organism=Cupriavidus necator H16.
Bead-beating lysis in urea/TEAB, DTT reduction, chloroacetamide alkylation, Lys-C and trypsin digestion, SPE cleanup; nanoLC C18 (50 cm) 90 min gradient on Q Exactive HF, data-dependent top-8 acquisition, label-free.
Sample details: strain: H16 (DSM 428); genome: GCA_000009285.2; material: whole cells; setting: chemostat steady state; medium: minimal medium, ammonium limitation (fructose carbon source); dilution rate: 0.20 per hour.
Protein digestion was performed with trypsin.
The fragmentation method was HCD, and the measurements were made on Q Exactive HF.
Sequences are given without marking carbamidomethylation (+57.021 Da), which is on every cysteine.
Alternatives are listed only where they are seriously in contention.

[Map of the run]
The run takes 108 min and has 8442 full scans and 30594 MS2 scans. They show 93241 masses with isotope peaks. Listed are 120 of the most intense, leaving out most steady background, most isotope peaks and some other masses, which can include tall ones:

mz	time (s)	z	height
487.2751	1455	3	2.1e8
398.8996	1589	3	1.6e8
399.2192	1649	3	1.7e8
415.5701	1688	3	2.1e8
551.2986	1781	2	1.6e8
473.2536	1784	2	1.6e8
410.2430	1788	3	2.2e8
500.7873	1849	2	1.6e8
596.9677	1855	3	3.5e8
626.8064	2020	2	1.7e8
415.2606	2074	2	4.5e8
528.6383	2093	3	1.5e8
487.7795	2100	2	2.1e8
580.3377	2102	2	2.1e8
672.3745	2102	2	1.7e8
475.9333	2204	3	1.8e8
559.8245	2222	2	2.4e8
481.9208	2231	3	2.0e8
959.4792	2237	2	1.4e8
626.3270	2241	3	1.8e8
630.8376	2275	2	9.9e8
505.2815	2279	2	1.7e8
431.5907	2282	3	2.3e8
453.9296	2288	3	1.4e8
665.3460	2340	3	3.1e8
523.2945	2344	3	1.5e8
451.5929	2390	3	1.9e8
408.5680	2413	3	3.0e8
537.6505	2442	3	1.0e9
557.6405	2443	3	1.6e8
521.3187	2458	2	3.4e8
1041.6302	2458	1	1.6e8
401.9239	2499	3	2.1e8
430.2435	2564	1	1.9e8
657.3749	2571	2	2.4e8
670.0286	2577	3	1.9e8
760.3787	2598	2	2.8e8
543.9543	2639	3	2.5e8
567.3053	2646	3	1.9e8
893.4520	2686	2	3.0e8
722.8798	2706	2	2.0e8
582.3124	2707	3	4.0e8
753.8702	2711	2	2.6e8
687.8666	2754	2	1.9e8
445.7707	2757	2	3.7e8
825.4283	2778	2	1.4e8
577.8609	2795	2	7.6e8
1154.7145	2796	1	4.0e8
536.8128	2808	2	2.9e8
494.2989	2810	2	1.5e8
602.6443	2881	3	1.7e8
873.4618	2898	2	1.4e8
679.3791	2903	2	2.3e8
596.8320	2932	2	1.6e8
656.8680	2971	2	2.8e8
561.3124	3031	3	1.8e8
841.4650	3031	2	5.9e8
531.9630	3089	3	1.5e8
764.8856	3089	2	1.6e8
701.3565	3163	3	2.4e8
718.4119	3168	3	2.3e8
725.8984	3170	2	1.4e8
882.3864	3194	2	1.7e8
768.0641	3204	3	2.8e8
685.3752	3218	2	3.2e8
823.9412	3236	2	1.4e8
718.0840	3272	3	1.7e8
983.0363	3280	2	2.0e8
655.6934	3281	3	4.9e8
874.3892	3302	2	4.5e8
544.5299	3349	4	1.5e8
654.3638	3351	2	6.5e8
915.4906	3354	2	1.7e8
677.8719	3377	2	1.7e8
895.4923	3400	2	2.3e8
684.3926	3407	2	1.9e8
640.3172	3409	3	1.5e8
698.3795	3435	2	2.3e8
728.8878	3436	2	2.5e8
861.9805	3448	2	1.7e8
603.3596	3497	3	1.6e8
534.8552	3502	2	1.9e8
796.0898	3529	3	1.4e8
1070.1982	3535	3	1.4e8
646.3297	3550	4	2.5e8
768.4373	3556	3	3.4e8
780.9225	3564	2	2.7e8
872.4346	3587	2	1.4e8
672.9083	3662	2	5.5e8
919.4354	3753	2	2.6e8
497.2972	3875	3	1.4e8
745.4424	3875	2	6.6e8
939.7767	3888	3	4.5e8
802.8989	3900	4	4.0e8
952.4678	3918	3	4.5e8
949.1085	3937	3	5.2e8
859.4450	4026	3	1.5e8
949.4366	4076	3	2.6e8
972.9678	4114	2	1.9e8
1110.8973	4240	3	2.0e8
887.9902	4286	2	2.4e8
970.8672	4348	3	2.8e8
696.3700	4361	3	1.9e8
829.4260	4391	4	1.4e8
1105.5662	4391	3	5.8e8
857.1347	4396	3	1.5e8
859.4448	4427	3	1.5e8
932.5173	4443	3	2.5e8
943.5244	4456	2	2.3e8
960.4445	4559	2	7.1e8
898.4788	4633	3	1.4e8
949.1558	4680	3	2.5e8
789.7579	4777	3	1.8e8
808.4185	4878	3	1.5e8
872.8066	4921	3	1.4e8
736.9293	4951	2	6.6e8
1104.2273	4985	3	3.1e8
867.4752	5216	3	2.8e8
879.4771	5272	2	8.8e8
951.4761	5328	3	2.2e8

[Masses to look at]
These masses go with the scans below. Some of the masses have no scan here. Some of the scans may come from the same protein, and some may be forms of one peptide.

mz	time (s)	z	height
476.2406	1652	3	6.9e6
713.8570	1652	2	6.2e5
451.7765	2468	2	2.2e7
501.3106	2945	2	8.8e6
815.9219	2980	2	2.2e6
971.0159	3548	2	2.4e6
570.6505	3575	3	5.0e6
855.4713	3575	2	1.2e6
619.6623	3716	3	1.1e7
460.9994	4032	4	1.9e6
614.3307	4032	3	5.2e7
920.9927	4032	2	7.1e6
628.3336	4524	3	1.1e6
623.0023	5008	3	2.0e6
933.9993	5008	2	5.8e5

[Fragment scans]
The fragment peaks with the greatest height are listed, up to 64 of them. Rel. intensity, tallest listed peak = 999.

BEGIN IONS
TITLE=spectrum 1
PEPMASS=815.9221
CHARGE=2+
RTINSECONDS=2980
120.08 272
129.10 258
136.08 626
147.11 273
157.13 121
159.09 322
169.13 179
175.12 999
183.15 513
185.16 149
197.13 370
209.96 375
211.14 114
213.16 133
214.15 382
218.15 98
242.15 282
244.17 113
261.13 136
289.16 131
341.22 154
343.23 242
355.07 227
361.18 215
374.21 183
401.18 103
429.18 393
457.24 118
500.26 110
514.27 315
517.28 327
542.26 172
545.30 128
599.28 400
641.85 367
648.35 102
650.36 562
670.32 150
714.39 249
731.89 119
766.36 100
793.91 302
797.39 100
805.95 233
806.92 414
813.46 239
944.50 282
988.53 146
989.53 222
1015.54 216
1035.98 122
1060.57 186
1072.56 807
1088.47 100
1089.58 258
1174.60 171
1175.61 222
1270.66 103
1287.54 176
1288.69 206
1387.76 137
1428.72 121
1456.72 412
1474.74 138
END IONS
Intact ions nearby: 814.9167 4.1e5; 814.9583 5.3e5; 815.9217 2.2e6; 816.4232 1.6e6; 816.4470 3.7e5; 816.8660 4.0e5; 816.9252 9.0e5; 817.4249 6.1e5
Candidate sequences:
  [Gln->pyro-Glu]-QGYPIGAMVTLRGER: confident
Protein: Large ribosomal subunit protein uL5 (rplE, Q0K631)
Peak labels: 175.12: y(1) | 361.18: y(3) | 517.28: y(4) | 1089.58: y(10) | 545.30: y(10)++ | 650.36: y(12)++ | 731.89: y(13)++ | 429.18: b(4) | 542.26: b(5) | 599.28: b(6) | 670.32: b(7) | 1270.66: b(12) | 1456.72: b(14) | 500.26: y(4)-NH3 | 714.39: y(6)-NH3 | 813.46: y(7)-NH3 | 944.50: y(8)-NH3 | 1015.54: y(9)-NH3 | 1072.56: y(10)-NH3 | 641.85: y(12)-NH3++ | 401.18: a(4) | 514.27: a(5) | 1428.72: a(14) | 806.92: precursor-H2O++ | 183.15: PI-CO internal | 211.14: PI internal | 242.15: IGA internal | 374.21: YPI internal | 136.08: Imm-Y

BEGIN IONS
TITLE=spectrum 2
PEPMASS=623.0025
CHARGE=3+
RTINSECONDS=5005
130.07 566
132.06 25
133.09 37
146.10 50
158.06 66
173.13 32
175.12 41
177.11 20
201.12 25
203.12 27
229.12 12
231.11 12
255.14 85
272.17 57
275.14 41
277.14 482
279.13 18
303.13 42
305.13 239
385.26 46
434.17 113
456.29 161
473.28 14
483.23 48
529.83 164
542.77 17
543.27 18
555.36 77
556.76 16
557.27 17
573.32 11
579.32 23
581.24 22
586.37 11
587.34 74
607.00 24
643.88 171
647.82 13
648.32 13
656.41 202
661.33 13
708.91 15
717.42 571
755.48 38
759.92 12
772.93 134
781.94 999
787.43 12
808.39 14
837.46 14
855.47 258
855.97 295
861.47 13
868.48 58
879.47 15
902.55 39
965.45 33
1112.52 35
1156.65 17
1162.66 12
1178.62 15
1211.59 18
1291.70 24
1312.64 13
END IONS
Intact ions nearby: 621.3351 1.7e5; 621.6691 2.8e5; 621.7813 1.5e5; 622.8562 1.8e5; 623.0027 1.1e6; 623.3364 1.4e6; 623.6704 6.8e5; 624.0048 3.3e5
Candidate sequences:
  [Delta:H(2)C(2)]-MFEFLDRFVTVALPR: probable
Protein: Large ribosomal subunit protein uL5 (rplE, Q0K631)
Peak labels: 175.12: y(1) | 272.17: y(2) | 385.26: y(3) | 456.29: y(4) | 555.36: y(5) | 656.41: y(6) | 755.48: y(7) | 902.55: y(8) | 529.83: y(9)++ | 587.34: y(10)++ | 643.88: y(11)++ | 717.42: y(12)++ | 781.94: y(13)++ | 855.47: y(14)++ | 158.06: b(1) | 305.13: b(2) | 434.17: b(3) | 581.24: b(4) | 965.45: b(7) | 483.23: b(7)++ | 1112.52: b(8) | 556.76: b(8)++ | 1211.59: b(9) | 1312.64: b(10) | 255.14: y(2)-NH3 | 1156.65: y(10)-NH3 | 708.91: y(12)-NH3++ | 772.93: y(13)-H2O++ | 647.82: b(10)-H2O++ | 130.07: a(1) | 277.14: a(2) | 173.13: VT-CO internal | 201.12: VT internal | 229.12: LD internal | 557.27: b(8)++ M+1 | 648.32: b(10)-H2O++ M+1 | 855.97: y(14)++ M+1

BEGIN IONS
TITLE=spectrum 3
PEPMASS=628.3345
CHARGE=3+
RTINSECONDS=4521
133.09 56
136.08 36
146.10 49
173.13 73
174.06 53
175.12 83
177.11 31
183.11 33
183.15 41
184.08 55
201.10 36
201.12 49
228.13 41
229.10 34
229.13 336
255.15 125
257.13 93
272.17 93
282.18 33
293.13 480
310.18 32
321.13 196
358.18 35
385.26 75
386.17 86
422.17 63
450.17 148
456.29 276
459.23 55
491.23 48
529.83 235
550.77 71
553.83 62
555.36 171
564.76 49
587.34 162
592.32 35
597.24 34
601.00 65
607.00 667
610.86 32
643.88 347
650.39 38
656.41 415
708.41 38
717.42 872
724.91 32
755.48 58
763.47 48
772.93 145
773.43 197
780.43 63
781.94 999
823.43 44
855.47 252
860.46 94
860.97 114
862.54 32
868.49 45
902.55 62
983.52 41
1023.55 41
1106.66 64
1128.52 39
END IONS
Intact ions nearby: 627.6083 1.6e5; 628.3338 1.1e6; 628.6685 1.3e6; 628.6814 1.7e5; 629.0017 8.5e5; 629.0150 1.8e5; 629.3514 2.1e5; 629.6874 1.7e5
Relative to scan 2, the neutral mass is about 16.00 Da heavier. Shared peaks include that scan's y(7), y(8), y(9)++, y(10)++, y(11)++, y(12)++, y(13)++ and y(14)++. Shifted by that mass, divided by the ion's charge: scan 2's b(1) to 174.06, b(2) to 321.13, b(3) to 450.17, b(4) to 597.24, b(7)++ to 491.23.
Candidate sequences:
  [Delta:H(2)C(2)]-M[Oxidation]FEFLDRFVTVALPR: probable
Protein: Large ribosomal subunit protein uL5 (rplE, Q0K631)
Peak labels: 175.12: y(1) | 272.17: y(2) | 385.26: y(3) | 456.29: y(4) | 555.36: y(5) | 656.41: y(6) | 755.48: y(7) | 902.55: y(8) | 529.83: y(9)++ | 587.34: y(10)++ | 643.88: y(11)++ | 717.42: y(12)++ | 781.94: y(13)++ | 855.47: y(14)++ | 174.06: b(1) | 321.13: b(2) | 450.17: b(3) | 597.24: b(4) | 491.23: b(7)++ | 1128.52: b(8) | 564.76: b(8)++ | 255.15: y(2)-NH3 | 708.41: y(12)-H2O++ | 772.93: y(13)-H2O++ | 257.13: b(2)-CH4SO | 386.17: b(3)-CH4SO | 293.13: a(2) | 422.17: a(3) | 607.00: precursor-CH4SO+++ | 173.13: VT-CO internal | 183.11: VT-H2O internal | 201.12: VT internal | 282.18: ALP internal | 773.43: y(13)-H2O++ M+1

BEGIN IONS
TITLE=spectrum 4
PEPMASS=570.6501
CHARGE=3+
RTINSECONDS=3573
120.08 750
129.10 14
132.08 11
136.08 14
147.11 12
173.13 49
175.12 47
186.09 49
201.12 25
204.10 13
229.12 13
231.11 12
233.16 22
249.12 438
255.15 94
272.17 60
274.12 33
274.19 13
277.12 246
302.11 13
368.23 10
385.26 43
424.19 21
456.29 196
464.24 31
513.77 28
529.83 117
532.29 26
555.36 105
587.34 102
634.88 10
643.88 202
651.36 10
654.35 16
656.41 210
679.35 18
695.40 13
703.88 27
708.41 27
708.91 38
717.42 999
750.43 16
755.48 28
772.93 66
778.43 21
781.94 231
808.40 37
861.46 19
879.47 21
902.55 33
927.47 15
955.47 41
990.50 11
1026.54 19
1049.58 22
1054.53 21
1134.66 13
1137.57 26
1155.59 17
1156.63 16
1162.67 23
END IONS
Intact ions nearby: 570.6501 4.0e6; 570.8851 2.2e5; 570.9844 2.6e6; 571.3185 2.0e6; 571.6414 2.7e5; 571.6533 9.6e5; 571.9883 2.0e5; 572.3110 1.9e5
Relative to scan 2, this peptide measures about 157.06 Da lighter. The peaks in common include that scan's y(6), y(7), y(8), y(9)++, y(10)++, y(11)++, y(12)++ and y(13)++. Shifted by that mass: scan 2's b(3) to 277.12 (b(2) here), b(4) to 424.19 (b(3) here), b(7) to 808.40 (b(6) here), b(8) to 955.47 (b(7) here), b(9) to 1054.53 (b(8) here).
Candidate sequences:
  FEFLDRFVTVALPR: confident
Protein: Large ribosomal subunit protein uL5 (rplE, Q0K631)
Peak labels: 175.12: y(1) | 272.17: y(2) | 385.26: y(3) | 456.29: y(4) | 555.36: y(5) | 656.41: y(6) | 755.48: y(7) | 902.55: y(8) | 529.83: y(9)++ | 587.34: y(10)++ | 643.88: y(11)++ | 717.42: y(12)++ | 781.94: y(13)++ | 277.12: b(2) | 424.19: b(3) | 808.40: b(6) | 955.47: b(7) | 1054.53: b(8) | 1155.59: b(9) | 255.15: y(2)-NH3 | 368.23: y(3)-NH3 | 634.88: y(11)-H2O++ | 708.41: y(12)-H2O++ | 708.91: y(12)-NH3++ | 772.93: y(13)-H2O++ | 1137.57: b(9)-H2O | 654.35: b(11)-H2O++ | 249.12: a(2) | 927.47: a(7) | 1026.54: a(8) | 173.13: VT-CO internal | 201.12: VT internal | 229.12: LD internal | 532.29: FLDR internal | 120.08: Imm-F

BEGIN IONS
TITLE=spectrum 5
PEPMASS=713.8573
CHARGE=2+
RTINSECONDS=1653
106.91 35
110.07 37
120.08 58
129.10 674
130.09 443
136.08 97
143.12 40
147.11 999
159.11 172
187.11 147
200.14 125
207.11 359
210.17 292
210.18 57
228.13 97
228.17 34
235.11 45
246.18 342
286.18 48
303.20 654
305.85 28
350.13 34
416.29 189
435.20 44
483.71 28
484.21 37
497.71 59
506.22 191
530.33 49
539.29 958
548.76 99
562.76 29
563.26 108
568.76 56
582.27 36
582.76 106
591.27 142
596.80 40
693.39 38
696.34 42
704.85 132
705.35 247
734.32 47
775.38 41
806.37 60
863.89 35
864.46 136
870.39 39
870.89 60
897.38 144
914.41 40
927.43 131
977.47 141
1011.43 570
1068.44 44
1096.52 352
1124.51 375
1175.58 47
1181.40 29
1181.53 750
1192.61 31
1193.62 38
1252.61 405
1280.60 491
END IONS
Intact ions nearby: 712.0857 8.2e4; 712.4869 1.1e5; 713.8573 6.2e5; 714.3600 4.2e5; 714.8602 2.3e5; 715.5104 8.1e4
Candidate sequences:
  SFDGRGNYNIGVK: confident
Protein: Large ribosomal subunit protein uL5 (rplE, Q0K631)
Peak labels: 147.11: y(1) | 246.18: y(2) | 303.20: y(3) | 416.29: y(4) | 530.33: y(5) | 693.39: y(6) | 864.46: y(8) | 539.29: y(10)++ | 1192.61: y(11) | 596.80: y(11)++ | 235.11: b(2) | 350.13: b(3) | 563.26: b(5) | 734.32: b(7) | 897.38: b(8) | 1011.43: b(9) | 506.22: b(9)++ | 1124.51: b(10) | 562.76: b(10)++ | 1181.53: b(11) | 591.27: b(11)++ | 1280.60: b(12) | 129.10: y(1)-H2O | 130.09: y(1)-NH3 | 228.17: y(2)-H2O | 286.18: y(3)-NH3 | 1175.58: y(11)-NH3 | 497.71: b(9)-NH3++ | 582.27: b(11)-H2O++ | 582.76: b(11)-NH3++ | 207.11: a(2) | 1096.52: a(10) | 1252.61: a(12) | 704.85: precursor-H2O++ | 705.35: precursor-NH3++ | 200.14: NI-CO internal | 228.13: NI internal | 120.08: Imm-F | 136.08: Imm-Y | 1193.62: y(11) M+1

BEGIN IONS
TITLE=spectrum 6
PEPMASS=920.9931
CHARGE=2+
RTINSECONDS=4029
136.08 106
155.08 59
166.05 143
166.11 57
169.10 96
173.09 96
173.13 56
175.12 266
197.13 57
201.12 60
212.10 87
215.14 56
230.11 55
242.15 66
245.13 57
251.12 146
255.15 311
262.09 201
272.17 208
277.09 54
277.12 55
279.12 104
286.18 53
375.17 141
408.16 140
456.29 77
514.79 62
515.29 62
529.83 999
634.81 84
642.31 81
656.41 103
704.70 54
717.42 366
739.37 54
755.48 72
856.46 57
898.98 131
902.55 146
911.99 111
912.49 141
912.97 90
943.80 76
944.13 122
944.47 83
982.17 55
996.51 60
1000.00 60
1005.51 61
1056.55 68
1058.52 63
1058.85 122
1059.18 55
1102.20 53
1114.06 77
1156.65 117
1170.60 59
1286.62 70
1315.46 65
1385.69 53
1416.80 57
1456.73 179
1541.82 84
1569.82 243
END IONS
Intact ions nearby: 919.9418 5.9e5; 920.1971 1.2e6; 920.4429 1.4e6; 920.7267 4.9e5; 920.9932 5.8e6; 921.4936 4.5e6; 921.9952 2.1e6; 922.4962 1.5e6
Relative to scan 2, the neutral mass is about 26.01 Da lighter. Recurring here: scan 2's y(1), y(2), y(4), y(6), y(7), y(8), y(9)++ and y(12)++. Moved by the same mass: scan 2's b(2) to 279.12, b(3) to 408.16, b(10) to 1286.62.
Candidate sequences:
  MFEFLDRFVTVALPR: confident
Protein: Large ribosomal subunit protein uL5 (rplE, Q0K631)
Peak labels: 175.12: y(1) | 272.17: y(2) | 456.29: y(4) | 656.41: y(6) | 755.48: y(7) | 902.55: y(8) | 529.83: y(9)++ | 717.42: y(12)++ | 279.12: b(2) | 408.16: b(3) | 1286.62: b(10) | 1385.69: b(11) | 1456.73: b(12) | 1569.82: b(13) | 255.15: y(2)-NH3 | 1156.65: y(10)-NH3 | 1416.80: y(12)-NH3 | 634.81: b(10)-H2O++ | 251.12: a(2) | 1541.82: a(13) | 911.99: precursor-H2O++ | 912.49: precursor-NH3++ | 173.13: VT-CO internal | 201.12: VT internal | 277.12: FE internal

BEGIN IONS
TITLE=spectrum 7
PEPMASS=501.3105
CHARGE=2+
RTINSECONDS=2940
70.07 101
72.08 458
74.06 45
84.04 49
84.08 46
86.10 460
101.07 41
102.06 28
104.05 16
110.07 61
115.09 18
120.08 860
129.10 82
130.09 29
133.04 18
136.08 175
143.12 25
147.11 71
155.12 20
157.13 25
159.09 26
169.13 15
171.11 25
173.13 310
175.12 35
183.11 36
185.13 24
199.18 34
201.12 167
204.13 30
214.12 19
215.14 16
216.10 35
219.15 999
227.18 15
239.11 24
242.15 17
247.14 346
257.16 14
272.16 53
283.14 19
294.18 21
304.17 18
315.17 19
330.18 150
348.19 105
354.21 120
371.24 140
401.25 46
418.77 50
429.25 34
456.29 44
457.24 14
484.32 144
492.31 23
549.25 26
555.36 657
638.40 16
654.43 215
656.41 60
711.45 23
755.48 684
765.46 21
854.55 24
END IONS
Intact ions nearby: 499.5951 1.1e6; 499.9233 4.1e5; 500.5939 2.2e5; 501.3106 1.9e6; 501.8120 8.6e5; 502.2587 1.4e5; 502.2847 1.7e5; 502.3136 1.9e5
Candidate sequences:
  FVTVALPRV: confident
Protein: Large ribosomal subunit protein uL5 (rplE, Q0K631)
Peak labels: 371.24: y(3) | 484.32: y(4) | 555.36: y(5) | 654.43: y(6) | 755.48: y(7) | 854.55: y(8) | 247.14: b(2) | 348.19: b(3) | 257.16: y(2)-NH3 | 354.21: y(3)-NH3 | 418.77: y(8)-H2O++ | 330.18: b(3)-H2O | 429.25: b(4)-H2O | 219.15: a(2) | 492.31: precursor-H2O++ | 143.12: VA-CO internal | 157.13: AL-CO internal | 171.11: VA internal | 173.13: VT-CO internal | 183.11: VT-H2O internal | 185.13: AL internal | 201.12: VT internal | 272.16: TVA internal | 70.07: Imm-P | 72.08: Imm-V | 74.06: Imm-T | 86.10: Imm-L/I | 120.08: Imm-F

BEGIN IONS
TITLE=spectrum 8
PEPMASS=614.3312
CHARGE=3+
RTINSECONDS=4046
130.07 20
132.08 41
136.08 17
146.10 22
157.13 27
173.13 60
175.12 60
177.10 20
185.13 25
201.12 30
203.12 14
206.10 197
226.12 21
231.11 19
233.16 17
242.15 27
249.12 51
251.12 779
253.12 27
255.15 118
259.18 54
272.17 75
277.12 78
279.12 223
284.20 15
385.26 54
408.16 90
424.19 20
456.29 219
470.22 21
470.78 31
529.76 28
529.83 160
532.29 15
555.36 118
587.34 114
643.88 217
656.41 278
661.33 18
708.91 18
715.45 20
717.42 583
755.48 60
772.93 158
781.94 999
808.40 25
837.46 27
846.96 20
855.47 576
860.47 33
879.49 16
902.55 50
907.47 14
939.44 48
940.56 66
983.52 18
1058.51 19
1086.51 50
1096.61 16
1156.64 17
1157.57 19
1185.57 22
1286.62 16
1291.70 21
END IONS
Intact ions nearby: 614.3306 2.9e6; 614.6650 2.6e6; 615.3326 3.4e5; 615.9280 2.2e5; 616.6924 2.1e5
The same neutral mass as scan 6, at another charge and at about the same time. Recurring here: that scan's y(1), y(2), y(4), y(6), y(7), y(8), y(9)++ and y(12)++.
Candidate sequences:
  MFEFLDRFVTVALPR: confident
Protein: Large ribosomal subunit protein uL5 (rplE, Q0K631)
Peak labels: 175.12: y(1) | 272.17: y(2) | 385.26: y(3) | 456.29: y(4) | 555.36: y(5) | 656.41: y(6) | 755.48: y(7) | 902.55: y(8) | 529.83: y(9)++ | 587.34: y(10)++ | 643.88: y(11)++ | 717.42: y(12)++ | 781.94: y(13)++ | 855.47: y(14)++ | 279.12: b(2) | 408.16: b(3) | 939.44: b(7) | 470.22: b(7)++ | 1086.51: b(8) | 1185.57: b(9) | 1286.62: b(10) | 255.15: y(2)-NH3 | 1156.64: y(10)-NH3 | 708.91: y(12)-NH3++ | 772.93: y(13)-H2O++ | 846.96: y(14)-NH3++ | 251.12: a(2) | 1058.51: a(8) | 157.13: AL-CO internal | 173.13: VT-CO internal | 185.13: AL internal | 201.12: VT internal | 249.12: FE-CO internal | 277.12: FE internal | 284.20: VAL internal | 424.19: FEF internal | 532.29: FLDR internal

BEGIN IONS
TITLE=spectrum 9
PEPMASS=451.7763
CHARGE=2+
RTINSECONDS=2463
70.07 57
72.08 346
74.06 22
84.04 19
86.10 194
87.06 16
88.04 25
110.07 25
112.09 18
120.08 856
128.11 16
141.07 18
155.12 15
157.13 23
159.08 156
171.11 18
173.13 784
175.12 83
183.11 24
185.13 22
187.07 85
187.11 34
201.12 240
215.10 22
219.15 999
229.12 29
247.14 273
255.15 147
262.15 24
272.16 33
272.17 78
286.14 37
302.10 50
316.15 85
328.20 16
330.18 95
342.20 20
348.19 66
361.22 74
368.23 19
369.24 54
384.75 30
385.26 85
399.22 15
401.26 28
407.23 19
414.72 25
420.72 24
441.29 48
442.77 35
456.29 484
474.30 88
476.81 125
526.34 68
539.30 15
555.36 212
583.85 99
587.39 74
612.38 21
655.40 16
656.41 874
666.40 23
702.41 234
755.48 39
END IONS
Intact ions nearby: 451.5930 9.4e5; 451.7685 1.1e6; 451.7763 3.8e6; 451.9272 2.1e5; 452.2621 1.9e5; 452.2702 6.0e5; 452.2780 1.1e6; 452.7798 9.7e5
Compared with scan 7, this peptide measures about 99.07 Da lighter. The peaks in common include that scan's b(2) and b(3). Shifted by that mass: that scan's y(3) to 272.17 (y(2) here), y(4) to 385.26 (y(3) here), y(5) to 456.29 (y(4) here), y(6) to 555.36 (y(5) here), y(7) to 656.41 (y(6) here).
Candidate sequences:
  FVTVALPR: confident
Protein: Large ribosomal subunit protein uL5 (rplE, Q0K631)
Peak labels: 175.12: y(1) | 272.17: y(2) | 385.26: y(3) | 456.29: y(4) | 555.36: y(5) | 656.41: y(6) | 755.48: y(7) | 247.14: b(2) | 348.19: b(3) | 255.15: y(2)-NH3 | 368.23: y(3)-NH3 | 369.24: y(7)-H2O++ | 330.18: b(3)-H2O | 219.15: a(2) | 442.77: precursor-H2O++ | 157.13: AL-CO internal | 171.11: VA internal | 173.13: VT-CO internal | 183.11: VT-H2O internal | 185.13: AL internal | 201.12: VT internal | 272.16: TVA internal | 70.07: Imm-P | 72.08: Imm-V | 74.06: Imm-T | 86.10: Imm-L/I | 112.09: Imm-R-NH3 | 120.08: Imm-F

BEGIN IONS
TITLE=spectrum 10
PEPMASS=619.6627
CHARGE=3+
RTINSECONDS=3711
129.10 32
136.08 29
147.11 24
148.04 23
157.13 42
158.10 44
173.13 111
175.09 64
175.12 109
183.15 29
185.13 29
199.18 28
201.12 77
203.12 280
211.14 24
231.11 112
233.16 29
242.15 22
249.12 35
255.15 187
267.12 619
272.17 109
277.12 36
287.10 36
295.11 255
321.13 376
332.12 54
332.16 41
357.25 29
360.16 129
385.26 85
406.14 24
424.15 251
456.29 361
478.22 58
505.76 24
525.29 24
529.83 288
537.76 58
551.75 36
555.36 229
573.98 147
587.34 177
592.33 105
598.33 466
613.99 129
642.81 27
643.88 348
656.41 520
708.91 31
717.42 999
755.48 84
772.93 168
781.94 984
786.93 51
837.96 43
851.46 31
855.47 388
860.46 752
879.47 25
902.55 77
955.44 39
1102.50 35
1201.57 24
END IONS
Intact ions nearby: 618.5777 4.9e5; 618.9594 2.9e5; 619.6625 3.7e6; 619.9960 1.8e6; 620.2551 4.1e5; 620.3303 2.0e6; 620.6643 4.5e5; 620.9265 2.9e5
Relative to scan 8, the neutral mass is about 15.99 Da heavier. The peaks in common include scan 8's y(7), y(8), y(9)++, y(10)++, y(11)++, y(12)++, y(13)++ and y(14)++. Moved by the same mass, divided by the ion's charge: scan 8's b(2) to 295.11, b(3) to 424.15, b(7) to 955.44, b(7)++ to 478.22, b(8) to 1102.50.
Candidate sequences:
  M[Oxidation]FEFLDRFVTVALPR: confident
Protein: Large ribosomal subunit protein uL5 (rplE, Q0K631)
Peak labels: 175.12: y(1) | 272.17: y(2) | 385.26: y(3) | 456.29: y(4) | 555.36: y(5) | 656.41: y(6) | 755.48: y(7) | 902.55: y(8) | 529.83: y(9)++ | 587.34: y(10)++ | 643.88: y(11)++ | 717.42: y(12)++ | 781.94: y(13)++ | 855.47: y(14)++ | 295.11: b(2) | 424.15: b(3) | 955.44: b(7) | 478.22: b(7)++ | 1102.50: b(8) | 551.75: b(8)++ | 1201.57: b(9) | 255.15: y(2)-NH3 | 708.91: y(12)-NH3++ | 772.93: y(13)-H2O++ | 231.11: b(2)-CH4SO | 360.16: b(3)-CH4SO | 406.14: b(3)-H2O | 642.81: b(10)-H2O++ | 267.12: a(2) | 598.33: precursor-CH4SO+++ | 613.99: precursor-NH3+++ | 157.13: AL-CO internal | 173.13: VT-CO internal | 183.15: LP-CO internal | 185.13: AL internal | 201.12: VT internal | 211.14: LP internal | 249.12: FE-CO internal | 277.12: FE internal

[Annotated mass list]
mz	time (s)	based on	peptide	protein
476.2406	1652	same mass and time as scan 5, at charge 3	SFDGRGNYNIGVK	rplE
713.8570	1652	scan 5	SFDGRGNYNIGVK	rplE
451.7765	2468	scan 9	FVTVALPR	rplE
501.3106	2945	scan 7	FVTVALPRV	rplE
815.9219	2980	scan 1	[Gln->pyro-Glu]-QGYPIGAMVTLRGER	rplE
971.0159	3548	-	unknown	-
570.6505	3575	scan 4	FEFLDRFVTVALPR	rplE
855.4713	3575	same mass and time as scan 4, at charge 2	FEFLDRFVTVALPR	rplE
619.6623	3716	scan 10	M[Oxidation]FEFLDRFVTVALPR	rplE
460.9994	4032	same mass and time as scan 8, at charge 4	MFEFLDRFVTVALPR	rplE
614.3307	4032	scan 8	MFEFLDRFVTVALPR	rplE
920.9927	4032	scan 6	MFEFLDRFVTVALPR	rplE
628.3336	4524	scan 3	[Delta:H(2)C(2)]-M[Oxidation]FEFLDRFVTVALPR	rplE
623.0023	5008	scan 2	[Delta:H(2)C(2)]-MFEFLDRFVTVALPR	rplE
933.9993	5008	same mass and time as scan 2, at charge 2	[Delta:H(2)C(2)]-MFEFLDRFVTVALPR	rplE

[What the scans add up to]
- Scans 1, 2, 3, 4, 5, 6, 7, 8, 9 and 10: 6 peptides of Large ribosomal subunit protein uL5 (rplE, Q0K631). These scans cover residues 82-112 and 122-134 of its 180 residues.